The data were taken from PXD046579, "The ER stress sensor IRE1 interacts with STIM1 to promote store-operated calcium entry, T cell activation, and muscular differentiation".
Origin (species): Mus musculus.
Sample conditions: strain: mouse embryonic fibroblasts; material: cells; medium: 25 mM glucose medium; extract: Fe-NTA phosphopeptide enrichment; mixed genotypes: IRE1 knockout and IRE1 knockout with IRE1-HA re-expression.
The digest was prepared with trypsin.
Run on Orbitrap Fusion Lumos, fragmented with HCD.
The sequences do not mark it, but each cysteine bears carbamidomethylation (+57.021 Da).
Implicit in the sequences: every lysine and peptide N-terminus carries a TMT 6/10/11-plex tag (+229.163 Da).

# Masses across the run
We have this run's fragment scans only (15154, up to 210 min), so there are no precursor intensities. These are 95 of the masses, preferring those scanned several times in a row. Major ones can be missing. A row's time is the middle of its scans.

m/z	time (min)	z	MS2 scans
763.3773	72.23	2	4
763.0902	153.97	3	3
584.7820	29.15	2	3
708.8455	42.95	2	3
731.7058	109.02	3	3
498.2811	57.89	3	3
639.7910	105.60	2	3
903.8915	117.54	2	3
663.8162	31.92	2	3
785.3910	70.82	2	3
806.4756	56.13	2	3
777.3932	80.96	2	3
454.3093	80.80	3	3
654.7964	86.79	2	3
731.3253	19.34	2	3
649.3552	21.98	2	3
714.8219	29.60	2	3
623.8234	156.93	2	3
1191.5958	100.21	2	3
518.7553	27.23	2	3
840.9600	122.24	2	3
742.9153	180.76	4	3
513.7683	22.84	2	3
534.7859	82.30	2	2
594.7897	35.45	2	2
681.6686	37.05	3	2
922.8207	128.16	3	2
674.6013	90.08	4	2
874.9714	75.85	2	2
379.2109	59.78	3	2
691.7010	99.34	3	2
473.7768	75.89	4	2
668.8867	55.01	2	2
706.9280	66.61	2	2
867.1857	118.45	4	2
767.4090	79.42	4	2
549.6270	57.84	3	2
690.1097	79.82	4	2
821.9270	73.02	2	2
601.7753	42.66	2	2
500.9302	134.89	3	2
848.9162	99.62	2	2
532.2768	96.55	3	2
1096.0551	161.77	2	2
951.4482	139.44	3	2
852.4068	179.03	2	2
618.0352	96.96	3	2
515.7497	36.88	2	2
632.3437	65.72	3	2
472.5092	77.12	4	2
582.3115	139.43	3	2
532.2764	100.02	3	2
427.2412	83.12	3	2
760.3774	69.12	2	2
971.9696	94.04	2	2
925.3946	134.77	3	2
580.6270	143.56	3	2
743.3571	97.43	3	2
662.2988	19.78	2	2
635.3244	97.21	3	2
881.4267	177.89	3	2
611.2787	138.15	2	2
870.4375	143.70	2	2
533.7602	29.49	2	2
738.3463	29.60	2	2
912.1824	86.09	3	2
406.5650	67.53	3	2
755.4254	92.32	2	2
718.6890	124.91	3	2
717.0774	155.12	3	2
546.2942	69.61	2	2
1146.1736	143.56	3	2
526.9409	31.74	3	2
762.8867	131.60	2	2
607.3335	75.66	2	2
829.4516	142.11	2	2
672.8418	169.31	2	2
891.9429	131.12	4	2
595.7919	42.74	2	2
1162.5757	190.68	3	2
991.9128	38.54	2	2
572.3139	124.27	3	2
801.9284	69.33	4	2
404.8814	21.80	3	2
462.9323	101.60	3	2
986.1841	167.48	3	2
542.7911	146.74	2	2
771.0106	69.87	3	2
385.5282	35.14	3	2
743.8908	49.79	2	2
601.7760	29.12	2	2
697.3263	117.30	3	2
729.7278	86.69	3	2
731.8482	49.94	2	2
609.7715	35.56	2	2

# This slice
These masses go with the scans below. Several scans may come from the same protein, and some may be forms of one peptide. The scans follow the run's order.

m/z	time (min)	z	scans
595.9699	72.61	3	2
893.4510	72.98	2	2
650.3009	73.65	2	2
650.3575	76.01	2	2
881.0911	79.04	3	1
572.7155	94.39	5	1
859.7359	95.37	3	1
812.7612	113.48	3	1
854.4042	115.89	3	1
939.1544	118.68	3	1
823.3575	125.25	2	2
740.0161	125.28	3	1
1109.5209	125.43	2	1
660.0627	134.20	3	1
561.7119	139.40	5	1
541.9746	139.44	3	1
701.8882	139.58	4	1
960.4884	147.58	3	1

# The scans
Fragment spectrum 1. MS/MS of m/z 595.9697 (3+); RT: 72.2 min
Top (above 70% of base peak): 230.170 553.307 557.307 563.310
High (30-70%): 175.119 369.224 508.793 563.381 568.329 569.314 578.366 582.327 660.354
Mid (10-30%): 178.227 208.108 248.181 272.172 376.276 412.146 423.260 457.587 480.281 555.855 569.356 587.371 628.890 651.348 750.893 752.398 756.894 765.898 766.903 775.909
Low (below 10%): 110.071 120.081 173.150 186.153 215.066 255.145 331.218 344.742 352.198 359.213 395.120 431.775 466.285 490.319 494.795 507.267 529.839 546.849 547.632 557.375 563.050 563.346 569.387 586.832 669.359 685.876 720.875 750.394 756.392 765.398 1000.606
Interpreted peaks:
175.119  y1
272.172  y2
369.224  y3
359.213  b1
423.260  b3++
480.281  b4++
508.793  b5++
582.327  b6++
255.145  y2-NH3
352.198  y3-NH3
660.354  b8-H3PO4++
331.218  a1
563.310  p-H3PO4+++
120.081  immonium F
230.170  tag ion
Proposed sequence: EKENGFSS[Phospho]PPR (probable, 85%) or EKENGFS[Phospho]SPPR (unlikely, 10%)
These differ only in where the modification sits.
Protein: DNA topoisomerase 1 (Top1, Q04750)

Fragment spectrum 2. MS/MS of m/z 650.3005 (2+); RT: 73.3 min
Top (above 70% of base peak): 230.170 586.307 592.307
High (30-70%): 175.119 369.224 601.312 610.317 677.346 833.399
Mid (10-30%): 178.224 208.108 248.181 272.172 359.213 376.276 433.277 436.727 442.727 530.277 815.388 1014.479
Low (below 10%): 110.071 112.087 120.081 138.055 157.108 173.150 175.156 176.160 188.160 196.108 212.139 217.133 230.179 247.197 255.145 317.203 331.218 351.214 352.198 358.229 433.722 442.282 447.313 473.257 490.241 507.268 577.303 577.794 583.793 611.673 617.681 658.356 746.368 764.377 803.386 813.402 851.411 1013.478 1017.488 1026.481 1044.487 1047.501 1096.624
Against scan 1, this peptide measures about 486.30 Da lighter. Shared peaks include that scan's b1, y1, y2 and y3.
Interpreted peaks:
175.119  y1
272.172  y2
369.224  y3
359.213  b1
473.257  b2
530.277  b3
677.346  b4
764.377  b5
157.108  y1-H2O
255.145  y2-NH3
351.214  y3-H2O
352.198  y3-NH3
746.368  b5-H2O
833.399  b6-H3PO4
331.218  a1
601.312  p-H3PO4++
112.087  immonium R-NH3
120.081  immonium F
230.170  tag ion
Proposed sequence: ENGFSS[Phospho]PPR (confident, 98%)
Protein: DNA topoisomerase 1 (Top1, Q04750)

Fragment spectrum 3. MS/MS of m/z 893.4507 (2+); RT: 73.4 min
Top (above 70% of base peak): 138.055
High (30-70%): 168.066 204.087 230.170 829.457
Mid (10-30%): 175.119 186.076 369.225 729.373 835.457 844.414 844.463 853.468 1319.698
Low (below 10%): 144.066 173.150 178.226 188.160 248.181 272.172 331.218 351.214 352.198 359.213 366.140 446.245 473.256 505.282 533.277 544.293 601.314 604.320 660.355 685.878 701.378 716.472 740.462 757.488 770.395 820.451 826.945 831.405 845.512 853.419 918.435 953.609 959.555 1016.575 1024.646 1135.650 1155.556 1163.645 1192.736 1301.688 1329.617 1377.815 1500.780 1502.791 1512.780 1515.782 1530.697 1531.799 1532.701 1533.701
The same neutral mass as scan 1, in a different charge state. The peaks in common include scan 1's b1, y1, y2 and y3.
Interpreted peaks:
175.119  y1
272.172  y2
369.225  y3
359.213  b1
716.472  b2
845.512  b3
959.555  b4
1016.575  b5
1163.645  b6
351.214  y3-H2O
352.198  y3-NH3
729.373  y7-H3PO4
1319.698  b8-H3PO4
660.355  b8-H3PO4++
331.218  a1
1135.650  a6
844.463  p-H3PO4++
230.170  tag ion
Proposed sequence: EKENGFSS[Phospho]PPR (probable, 90%) or EKENGFS[Phospho]SPPR (unlikely, 5%)
These differ only in where the modification sits.
Protein: DNA topoisomerase 1 (Top1, Q04750)

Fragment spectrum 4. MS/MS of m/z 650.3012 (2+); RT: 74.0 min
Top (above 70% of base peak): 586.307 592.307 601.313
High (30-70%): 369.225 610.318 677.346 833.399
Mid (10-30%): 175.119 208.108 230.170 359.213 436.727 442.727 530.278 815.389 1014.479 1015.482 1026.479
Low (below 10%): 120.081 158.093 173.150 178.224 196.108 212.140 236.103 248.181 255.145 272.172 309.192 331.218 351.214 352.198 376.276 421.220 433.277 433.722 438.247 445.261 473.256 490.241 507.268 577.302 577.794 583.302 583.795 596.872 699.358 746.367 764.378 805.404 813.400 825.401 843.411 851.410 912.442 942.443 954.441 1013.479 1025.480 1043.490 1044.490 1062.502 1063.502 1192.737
The same precursor as scan 2. The peaks in common include scan 2's b1, b2, b3, b4, b5, y1, y2 and y3.
Interpreted peaks:
175.119  y1
272.172  y2
369.225  y3
359.213  b1
473.256  b2
530.278  b3
677.346  b4
764.378  b5
158.093  y1-NH3
255.145  y2-NH3
351.214  y3-H2O
352.198  y3-NH3
438.247  y4-H3PO4
843.411  y8-H3PO4
746.367  b5-H2O
833.399  b6-H3PO4
331.218  a1
445.261  a2
601.313  p-H3PO4++
120.081  immonium F
230.170  tag ion
Proposed sequence: ENGFSS[Phospho]PPR (confident, 99%)
Protein: DNA topoisomerase 1 (Top1, Q04750)

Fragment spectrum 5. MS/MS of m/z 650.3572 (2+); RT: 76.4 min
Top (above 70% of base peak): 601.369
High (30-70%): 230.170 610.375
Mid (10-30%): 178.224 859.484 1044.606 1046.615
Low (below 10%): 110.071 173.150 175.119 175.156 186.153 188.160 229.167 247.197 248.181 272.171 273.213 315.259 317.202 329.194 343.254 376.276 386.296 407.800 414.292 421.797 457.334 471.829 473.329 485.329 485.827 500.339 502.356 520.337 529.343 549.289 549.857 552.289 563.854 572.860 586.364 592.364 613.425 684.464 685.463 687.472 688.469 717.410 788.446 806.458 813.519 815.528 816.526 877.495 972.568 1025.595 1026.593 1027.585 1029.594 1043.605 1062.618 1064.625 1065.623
Interpreted peaks: nothing assigned
Proposed sequence: no peptide assigned

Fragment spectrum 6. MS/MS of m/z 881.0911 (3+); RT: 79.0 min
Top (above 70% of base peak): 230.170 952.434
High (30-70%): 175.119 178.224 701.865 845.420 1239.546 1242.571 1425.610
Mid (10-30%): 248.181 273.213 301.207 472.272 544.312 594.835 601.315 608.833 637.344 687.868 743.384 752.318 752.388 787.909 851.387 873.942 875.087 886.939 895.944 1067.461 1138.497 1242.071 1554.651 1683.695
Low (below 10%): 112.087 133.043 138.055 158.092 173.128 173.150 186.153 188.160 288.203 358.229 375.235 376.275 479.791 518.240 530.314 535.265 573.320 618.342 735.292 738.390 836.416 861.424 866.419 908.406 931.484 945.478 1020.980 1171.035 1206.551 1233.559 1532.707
Interpreted peaks:
175.119  y1
288.203  y2
375.235  y3
535.265  y4
752.318  y6
851.387  y7
952.434  y8
1067.461  y9
1138.497  y10
1239.546  y11
1425.610  y13
1554.651  y14
1683.695  y15
1020.980  y16++
1171.035  y19++
301.207  b1
358.229  b2
472.272  b3
601.315  b4
479.791  b5++
544.312  b6++
608.833  b7++
637.344  b8++
701.865  b9++
752.388  b10++
787.909  b11++
845.420  b12++
895.944  b13++
945.478  b14++
158.092  y1-NH3
518.240  y4-NH3
735.292  y6-NH3
743.384  b10-H2O++
836.416  b12-H2O++
886.939  b13-H2O++
273.213  a1
573.320  a4
875.087  p-H2O+++
112.087  immonium R-NH3
133.043  immonium C(cam)
230.170  tag ion
Proposed sequence: AGNEKEEGETADTVGCCSLR (confident, 99%)
Protein: DNA topoisomerase 1 (Top1, Q04750)

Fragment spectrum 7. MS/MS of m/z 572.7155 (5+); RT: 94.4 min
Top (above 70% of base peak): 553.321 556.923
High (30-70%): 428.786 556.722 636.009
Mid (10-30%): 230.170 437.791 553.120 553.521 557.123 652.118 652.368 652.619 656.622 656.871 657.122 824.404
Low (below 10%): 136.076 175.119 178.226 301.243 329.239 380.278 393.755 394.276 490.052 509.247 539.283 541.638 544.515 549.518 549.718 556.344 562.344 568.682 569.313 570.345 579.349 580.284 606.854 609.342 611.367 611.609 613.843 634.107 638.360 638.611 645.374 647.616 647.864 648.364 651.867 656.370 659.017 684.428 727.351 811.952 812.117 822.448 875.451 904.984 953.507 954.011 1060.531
Interpreted peaks:
175.119  y1
509.247  y5
580.284  y6
727.351  y7
824.404  y8
539.283  y10++
811.952  y13++
541.638  y13+++
904.984  y15++
953.507  y16++
636.009  y16+++
329.239  b1
394.276  b3++
822.448  b17+++
1060.531  y10-NH3
428.786  b4-H3PO4++
570.345  b7-H3PO4++
301.243  a1
553.120  p-H3PO4^5
569.313  p-NH3^5
136.076  immonium Y
230.170  tag ion
553.321  p-H3PO4^5 isotope
553.521  p-H3PO4^5 2nd isotope
954.011  y16++ isotope
Proposed sequence: VTKS[Phospho]PGETSKPRPFAGGGYR (confident, 98%)
Protein: NSFL1 cofactor p47 (Nsfl1c, Q9CZ44)

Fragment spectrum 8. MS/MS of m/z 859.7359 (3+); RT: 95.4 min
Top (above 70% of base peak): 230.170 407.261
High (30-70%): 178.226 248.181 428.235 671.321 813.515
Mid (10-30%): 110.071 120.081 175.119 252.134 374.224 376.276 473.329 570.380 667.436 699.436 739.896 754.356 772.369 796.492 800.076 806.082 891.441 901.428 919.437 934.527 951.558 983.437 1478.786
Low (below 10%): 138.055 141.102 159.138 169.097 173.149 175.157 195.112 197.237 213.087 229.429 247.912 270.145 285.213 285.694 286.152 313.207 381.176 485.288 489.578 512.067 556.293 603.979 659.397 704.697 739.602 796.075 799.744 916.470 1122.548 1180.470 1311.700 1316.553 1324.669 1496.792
Interpreted peaks:
175.119  y1
813.515  y5
407.261  y5++
983.437  b7
699.436  y4-NH3
796.492  y5-NH3
485.288  y7-H3PO4++
1496.792  y12-H3PO4
428.235  b2-CH4SO
556.293  b4-CH4SO
671.321  b5-CH4SO
772.369  b6-CH4SO
919.437  b7-CH4SO
252.134  internal PAT-H2O
270.145  internal PAT
120.081  immonium F
230.170  tag ion
Proposed sequence: M[Oxidation]DAGDTFPATEESS[Phospho]PPKSR (possible, 55%)
Protein: Histone-lysine N-methyltransferase SETD2 (Setd2, E9Q5F9), if the peptide is right

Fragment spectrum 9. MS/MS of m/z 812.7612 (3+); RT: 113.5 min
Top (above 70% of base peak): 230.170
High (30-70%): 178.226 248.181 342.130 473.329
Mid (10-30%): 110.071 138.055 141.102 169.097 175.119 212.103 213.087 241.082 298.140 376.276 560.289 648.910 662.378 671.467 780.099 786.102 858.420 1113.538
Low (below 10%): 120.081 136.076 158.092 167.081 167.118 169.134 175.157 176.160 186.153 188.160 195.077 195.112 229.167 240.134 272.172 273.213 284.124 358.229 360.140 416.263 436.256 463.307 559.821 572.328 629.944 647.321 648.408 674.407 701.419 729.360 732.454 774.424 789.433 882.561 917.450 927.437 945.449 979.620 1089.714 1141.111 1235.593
Interpreted peaks:
376.276  y1
473.329  y2
674.407  y4
789.433  y5
662.378  y10++
358.229  b1
560.289  b3
647.321  b4
858.420  b6
945.449  b7
1113.538  b9
927.437  b7-H2O
917.450  a7
436.256  internal PPLQ
230.170  tag ion
Proposed sequence: QSDSPNSPAPPLQVDSNPK (confident, 99%)
Protein: Histone-lysine N-methyltransferase SETD2 (Setd2, E9Q5F9)

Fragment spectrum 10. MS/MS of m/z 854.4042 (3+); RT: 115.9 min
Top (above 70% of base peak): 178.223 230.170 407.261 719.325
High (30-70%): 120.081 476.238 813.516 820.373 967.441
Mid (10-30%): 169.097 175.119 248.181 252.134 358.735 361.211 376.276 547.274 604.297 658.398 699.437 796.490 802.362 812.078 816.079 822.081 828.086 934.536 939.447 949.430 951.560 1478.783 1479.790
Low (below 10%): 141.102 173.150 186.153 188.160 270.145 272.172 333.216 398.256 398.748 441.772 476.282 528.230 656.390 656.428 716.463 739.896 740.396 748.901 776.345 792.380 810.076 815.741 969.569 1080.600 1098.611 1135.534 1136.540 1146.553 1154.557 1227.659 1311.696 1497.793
Interpreted peaks:
175.119  y1
716.463  y4
358.735  y4++
813.516  y5
407.261  y5++
361.211  b1
476.238  b2
547.274  b3
604.297  b4
719.325  b5
820.373  b6
967.441  b7
1135.534  b9
699.437  y4-NH3
796.490  y5-NH3
398.256  y5-H2O++
398.748  y5-NH3++
441.772  y6-H3PO4++
969.569  y7-H3PO4
1098.611  y8-H3PO4
1227.659  y9-H3PO4
748.901  y12-H3PO4++
802.362  b6-H2O
949.430  b7-H2O
333.216  a1
792.380  a6
939.447  a7
141.102  internal PA-CO
169.097  internal PA
252.134  internal PAT-H2O
270.145  internal PAT
528.230  internal PATEE
120.081  immonium F
230.170  tag ion
1136.540  b9 isotope
Proposed sequence: MDAGDTFPATEESS[Phospho]PPKSR (probable, 95%)
Protein: Histone-lysine N-methyltransferase SETD2 (Setd2, E9Q5F9)

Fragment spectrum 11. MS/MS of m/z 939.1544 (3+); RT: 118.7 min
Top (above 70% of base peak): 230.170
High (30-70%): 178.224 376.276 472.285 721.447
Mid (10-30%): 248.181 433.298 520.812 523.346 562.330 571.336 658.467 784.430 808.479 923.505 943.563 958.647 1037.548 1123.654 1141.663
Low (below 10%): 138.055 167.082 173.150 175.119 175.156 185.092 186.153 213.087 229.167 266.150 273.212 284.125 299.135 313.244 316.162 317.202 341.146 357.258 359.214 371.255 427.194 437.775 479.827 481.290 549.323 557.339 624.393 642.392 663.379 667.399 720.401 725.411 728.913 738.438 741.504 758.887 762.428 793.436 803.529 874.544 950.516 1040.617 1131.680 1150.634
Interpreted peaks:
376.276  y1
523.346  y2
624.393  y3
721.447  y4
808.479  y5
923.505  y6
1037.548  y7
1150.634  y8
359.214  b1
874.544  b4
437.775  b4++
943.563  b5-H3PO4
472.285  b5-H3PO4++
1040.617  b6-H3PO4
520.812  b6-H3PO4++
1141.663  b7-H3PO4
571.336  b7-H3PO4++
663.379  b9-H3PO4++
720.401  b10-H3PO4++
784.430  b11-H3PO4++
167.082  internal PS-H2O
185.092  internal PS
299.135  internal PSN
427.194  internal PSNQ
230.170  tag ion
Proposed sequence: EKTGS[Phospho]PTPSNQLNDSPTFK (probable, 95%)
Protein: Histone-lysine N-methyltransferase SETD2 (Setd2, E9Q5F9)

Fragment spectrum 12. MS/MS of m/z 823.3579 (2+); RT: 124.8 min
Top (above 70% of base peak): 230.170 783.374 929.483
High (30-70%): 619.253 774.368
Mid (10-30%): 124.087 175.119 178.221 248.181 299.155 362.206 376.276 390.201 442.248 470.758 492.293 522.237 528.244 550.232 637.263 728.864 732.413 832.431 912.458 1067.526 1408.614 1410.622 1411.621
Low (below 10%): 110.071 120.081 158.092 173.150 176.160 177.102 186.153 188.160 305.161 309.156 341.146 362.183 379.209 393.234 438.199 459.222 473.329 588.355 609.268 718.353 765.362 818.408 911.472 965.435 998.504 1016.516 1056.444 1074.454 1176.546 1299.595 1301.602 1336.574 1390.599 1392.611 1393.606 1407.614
Interpreted peaks:
175.119  y1
379.209  y3
492.293  y4
832.431  y7
929.483  y8
390.201  b1
550.232  b2
158.092  y1-NH3
305.161  y2-NH3
362.183  y3-NH3
718.353  y6-NH3
911.472  y8-H2O
912.458  y8-NH3
998.504  y9-H3PO4
619.253  b3-H3PO4
1056.444  b7-H3PO4
362.206  a1
522.237  a2
774.368  p-H3PO4++
309.156  internal PPN
341.146  internal PNE
438.199  internal PPNE
120.081  immonium F
230.170  tag ion
Proposed sequence: CCS[Phospho]PPNELGFR (confident, 99%)
Protein: Histone-lysine N-methyltransferase SETD2 (Setd2, E9Q5F9)

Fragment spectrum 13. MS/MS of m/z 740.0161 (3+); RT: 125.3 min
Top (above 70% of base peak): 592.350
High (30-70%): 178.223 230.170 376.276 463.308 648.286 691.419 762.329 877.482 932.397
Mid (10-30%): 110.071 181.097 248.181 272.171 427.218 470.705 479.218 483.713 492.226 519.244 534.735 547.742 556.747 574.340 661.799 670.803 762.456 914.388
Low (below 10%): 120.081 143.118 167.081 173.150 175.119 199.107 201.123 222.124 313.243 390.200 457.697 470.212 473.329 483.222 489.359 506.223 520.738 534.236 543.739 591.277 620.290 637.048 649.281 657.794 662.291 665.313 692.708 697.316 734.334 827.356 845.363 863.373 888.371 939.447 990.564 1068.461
Interpreted peaks:
376.276  y1
463.308  y2
592.350  y3
691.419  y4
762.456  y5
877.482  y6
990.564  y7
390.200  b1
519.244  b2
648.286  b3
762.329  b4
863.373  b5
574.340  y3-H2O
845.363  b5-H2O
932.397  b6-H3PO4
620.290  a3
734.334  p-NH3+++
181.097  internal PT-H2O
199.107  internal PT
427.218  internal PTLD
230.170  tag ion
Proposed sequence: CEENTS[Phospho]PTLDAVESK (probable, 95%)
Protein: Histone-lysine N-methyltransferase SETD2 (Setd2, E9Q5F9)

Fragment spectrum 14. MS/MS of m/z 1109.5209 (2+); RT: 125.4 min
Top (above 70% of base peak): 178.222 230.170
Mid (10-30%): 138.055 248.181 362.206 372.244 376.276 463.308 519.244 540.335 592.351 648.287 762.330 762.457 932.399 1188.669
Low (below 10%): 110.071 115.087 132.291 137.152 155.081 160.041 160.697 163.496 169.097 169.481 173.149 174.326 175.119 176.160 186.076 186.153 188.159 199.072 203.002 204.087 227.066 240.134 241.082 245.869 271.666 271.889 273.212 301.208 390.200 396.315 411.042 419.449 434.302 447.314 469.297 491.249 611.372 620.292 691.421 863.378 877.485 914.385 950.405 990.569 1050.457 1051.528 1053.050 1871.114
Same neutral mass as scan 13, in a different charge state and at about the same time. Recurring here: that scan's b5, y1, y2, y3, y4, y5, y6 and y7.
Interpreted peaks:
376.276  y1
463.308  y2
592.351  y3
691.421  y4
762.457  y5
877.485  y6
990.569  y7
1188.669  y9
390.200  b1
519.244  b2
648.287  b3
762.330  b4
863.378  b5
932.399  b6-H3PO4
362.206  a1
491.249  a2
620.292  a3
230.170  tag ion
Proposed sequence: CEENTS[Phospho]PTLDAVESK (confident, 98%)
Protein: Histone-lysine N-methyltransferase SETD2 (Setd2, E9Q5F9)

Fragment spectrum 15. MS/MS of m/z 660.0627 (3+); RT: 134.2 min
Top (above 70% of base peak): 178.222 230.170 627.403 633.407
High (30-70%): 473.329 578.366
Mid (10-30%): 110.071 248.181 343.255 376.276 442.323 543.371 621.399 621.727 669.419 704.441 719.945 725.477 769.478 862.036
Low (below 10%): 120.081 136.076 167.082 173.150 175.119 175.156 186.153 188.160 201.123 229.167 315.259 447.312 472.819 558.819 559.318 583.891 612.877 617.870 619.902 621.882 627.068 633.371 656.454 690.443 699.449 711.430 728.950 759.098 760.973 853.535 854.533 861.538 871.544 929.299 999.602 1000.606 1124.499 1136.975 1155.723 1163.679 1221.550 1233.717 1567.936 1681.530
Interpreted peaks:
376.276  y1
473.329  y2
472.819  y4++
1155.723  y6
578.366  y6++
343.255  b1
442.323  b2
543.371  b3
656.454  b4
612.877  y7-H3PO4++
669.419  y8-H3PO4++
719.945  y9-H3PO4++
769.478  y10-H3PO4++
725.477  b5-H3PO4
704.441  b9-H3PO4++
315.259  a1
627.403  p-H3PO4+++
201.123  internal VT
230.170  tag ion
Proposed sequence: LVTIS[Phospho]PNNKPK (confident, 99%)
Protein: DENN domain-containing protein 5A (Dennd5a, Q6PAL8)

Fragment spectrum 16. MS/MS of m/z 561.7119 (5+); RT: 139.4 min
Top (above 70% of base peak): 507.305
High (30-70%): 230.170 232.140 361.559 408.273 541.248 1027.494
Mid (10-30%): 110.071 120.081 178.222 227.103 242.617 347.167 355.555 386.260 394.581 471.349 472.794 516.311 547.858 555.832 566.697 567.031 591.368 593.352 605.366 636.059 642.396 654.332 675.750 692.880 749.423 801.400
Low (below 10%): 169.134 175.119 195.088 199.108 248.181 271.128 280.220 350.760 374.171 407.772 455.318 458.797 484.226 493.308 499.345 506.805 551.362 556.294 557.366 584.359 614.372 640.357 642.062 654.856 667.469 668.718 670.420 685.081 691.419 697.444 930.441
Interpreted peaks:
175.119  y1
232.140  y2
347.167  y3
484.226  y4
242.617  y4++
541.248  y5
271.128  y5++
654.332  y6
801.400  y7
930.441  y8
1027.494  y9
692.880  y10++
749.423  y11++
350.760  b2++
408.273  b3++
472.794  b4++
556.294  b5++
593.352  b9+++
668.718  b11+++
507.305  b5-H3PO4++
555.832  b6-H3PO4++
605.366  b7-H3PO4++
195.088  internal GH
199.108  internal PE-CO
227.103  internal PE
374.171  internal PEF
455.318  internal KP
471.349  internal LK
584.359  internal KPE
667.469  internal PVLK
697.444  internal LKPE
110.071  immonium H
120.081  immonium F
230.170  tag ion
Proposed sequence: KLDES[Phospho]PVLKPEFIGHDGR (confident, 99%)
Protein: Histone-lysine N-methyltransferase SETD2 (Setd2, E9Q5F9)

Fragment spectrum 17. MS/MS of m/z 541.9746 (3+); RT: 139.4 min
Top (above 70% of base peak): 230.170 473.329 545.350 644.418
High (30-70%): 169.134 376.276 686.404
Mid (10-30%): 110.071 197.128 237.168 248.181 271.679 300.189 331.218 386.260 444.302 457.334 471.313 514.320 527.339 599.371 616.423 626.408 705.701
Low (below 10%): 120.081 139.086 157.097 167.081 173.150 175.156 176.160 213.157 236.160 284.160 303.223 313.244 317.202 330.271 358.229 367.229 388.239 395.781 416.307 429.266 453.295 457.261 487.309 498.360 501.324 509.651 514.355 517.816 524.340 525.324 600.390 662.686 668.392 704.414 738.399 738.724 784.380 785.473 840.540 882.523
Interpreted peaks:
376.276  y1
473.329  y2
237.168  y2++
784.380  y5
331.218  b1
444.302  b2
545.350  b3
644.418  b4
840.540  b6
271.679  y3-H3PO4++
599.371  y4-H3PO4
300.189  y4-H3PO4++
686.404  y5-H3PO4
785.473  y6-H3PO4
882.523  y7-H3PO4
527.339  b3-H2O
626.408  b4-H2O
303.223  a1
416.307  a2
616.423  a4
169.134  internal VP-CO
197.128  internal VP
284.160  internal PVS
230.170  tag ion
Proposed sequence: TITVPVSGS[Phospho]PK (confident, 99%)
Protein: BRCA2-interacting transcriptional repressor EMSY (Emsy, Q8BMB0)

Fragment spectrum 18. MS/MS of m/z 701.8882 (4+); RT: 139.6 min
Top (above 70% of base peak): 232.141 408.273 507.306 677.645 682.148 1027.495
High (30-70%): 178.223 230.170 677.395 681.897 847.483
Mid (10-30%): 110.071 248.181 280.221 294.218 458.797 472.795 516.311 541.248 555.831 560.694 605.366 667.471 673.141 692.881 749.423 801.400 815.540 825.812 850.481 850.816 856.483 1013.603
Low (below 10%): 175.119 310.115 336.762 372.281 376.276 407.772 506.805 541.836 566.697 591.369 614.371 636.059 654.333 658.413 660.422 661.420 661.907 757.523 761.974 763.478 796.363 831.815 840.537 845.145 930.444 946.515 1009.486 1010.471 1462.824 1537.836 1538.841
Same neutral mass as scan 16, at another charge and at about the same time. Recurring here: scan 16's y2, y5, y6, y7, y8, y9, y10++ and y11++.
Interpreted peaks:
175.119  y1
232.141  y2
541.248  y5
654.333  y6
801.400  y7
930.444  y8
1027.495  y9
692.881  y10++
749.423  y11++
847.483  y13++
294.218  b1++
815.540  b3
408.273  b3++
472.795  b4++
1009.486  y9-H2O
1010.471  y9-NH3
946.515  y15-H3PO4++
1013.603  b5-H3PO4
507.306  b5-H3PO4++
555.831  b6-H3PO4++
605.366  b7-H3PO4++
661.907  b8-H3PO4++
840.537  b9-H3PO4++
677.395  p-H3PO4++++
310.115  internal GHD
667.471  internal PVLK
110.071  immonium H
230.170  tag ion
677.645  p-H3PO4++++ isotope
Proposed sequence: KLDES[Phospho]PVLKPEFIGHDGR (confident, 99%)
Protein: Histone-lysine N-methyltransferase SETD2 (Setd2, E9Q5F9)

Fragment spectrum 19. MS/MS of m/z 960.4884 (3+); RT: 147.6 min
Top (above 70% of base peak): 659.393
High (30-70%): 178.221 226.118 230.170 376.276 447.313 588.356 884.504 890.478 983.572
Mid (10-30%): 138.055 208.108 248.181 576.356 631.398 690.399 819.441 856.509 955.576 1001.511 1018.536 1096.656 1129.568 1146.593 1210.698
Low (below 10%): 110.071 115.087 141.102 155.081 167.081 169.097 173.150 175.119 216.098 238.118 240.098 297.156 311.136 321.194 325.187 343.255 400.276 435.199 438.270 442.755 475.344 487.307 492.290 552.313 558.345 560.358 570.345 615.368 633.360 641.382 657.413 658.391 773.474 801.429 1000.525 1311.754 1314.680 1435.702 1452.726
Interpreted peaks:
376.276  y1
447.313  y2
576.356  y3
690.399  y4
819.441  y5
890.478  y6
1018.536  y7
1146.593  y8
1314.680  y10
343.255  b1
400.276  b2
487.307  b3
588.356  b4
659.393  b5
884.504  b7
983.572  b8
1096.656  b9
1210.698  b10
1311.754  b11
558.345  y3-H2O
801.429  y5-H2O
1000.525  y7-H2O
1001.511  y7-NH3
1129.568  y8-NH3
570.345  b4-H2O
641.382  b5-H2O
560.358  a4
631.398  a5
856.509  a7
955.576  a8
141.102  internal AP-CO
169.097  internal AP
216.098  internal NT
226.118  internal PQ
297.156  internal APQ
325.187  internal PQV
438.270  internal PQVL
552.313  internal PQVLN
230.170  tag ion
Proposed sequence: LGSTAPQVLNTSS[Phospho]PAQQAENEAK (likely, 80%) or LGSTAPQVLNTS[Phospho]SPAQQAENEAK (unlikely, 15%)
These differ only in where the modification sits.
Protein: NSFL1 cofactor p47 (Nsfl1c, Q9CZ44)

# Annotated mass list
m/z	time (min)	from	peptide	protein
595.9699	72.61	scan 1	EKENGFSS[Phospho]PPR (site uncertain)	Top1
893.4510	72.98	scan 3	EKENGFSS[Phospho]PPR (site uncertain)	Top1
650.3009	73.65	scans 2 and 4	ENGFSS[Phospho]PPR	Top1
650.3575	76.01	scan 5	unknown	-
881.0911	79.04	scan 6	AGNEKEEGETADTVGCCSLR	Top1
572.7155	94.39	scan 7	VTKS[Phospho]PGETSKPRPFAGGGYR	Nsfl1c
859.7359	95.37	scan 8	M[Oxidation]DAGDTFPATEESS[Phospho]PPKSR (uncertain)	Setd2, if the peptide is right
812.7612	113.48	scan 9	QSDSPNSPAPPLQVDSNPK	Setd2
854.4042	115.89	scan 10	MDAGDTFPATEESS[Phospho]PPKSR	Setd2
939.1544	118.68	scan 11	EKTGS[Phospho]PTPSNQLNDSPTFK	Setd2
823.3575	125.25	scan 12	CCS[Phospho]PPNELGFR	Setd2
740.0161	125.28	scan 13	CEENTS[Phospho]PTLDAVESK	Setd2
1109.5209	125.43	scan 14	CEENTS[Phospho]PTLDAVESK	Setd2
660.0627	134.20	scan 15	LVTIS[Phospho]PNNKPK	Dennd5a
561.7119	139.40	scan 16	KLDES[Phospho]PVLKPEFIGHDGR	Setd2
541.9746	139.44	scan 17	TITVPVSGS[Phospho]PK	Emsy
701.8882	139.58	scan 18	KLDES[Phospho]PVLKPEFIGHDGR	Setd2
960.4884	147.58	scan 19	LGSTAPQVLNTSS[Phospho]PAQQAENEAK (site uncertain)	Nsfl1c

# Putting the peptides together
- Scans 1, 2, 3, 4 and 6: 3 peptides of DNA topoisomerase 1 (Top1, Q04750). These scans cover residues 107-117 and 491-510 of its 767 residues.
- Scans 7 and 19: 2 peptides of NSFL1 cofactor p47 (Nsfl1c, Q9CZ44). These scans cover residues 137-156 and 260-282 of its 370 residues.
- Scans 9, 10, 11, 12, 13, 14, 16 and 18: 6 peptides of Histone-lysine N-methyltransferase SETD2 (Setd2, E9Q5F9). These scans cover residues 98-116, 119-137, 530-540, 610-646 and 885-899 of its 2537 residues. Scan 8 may belong here too.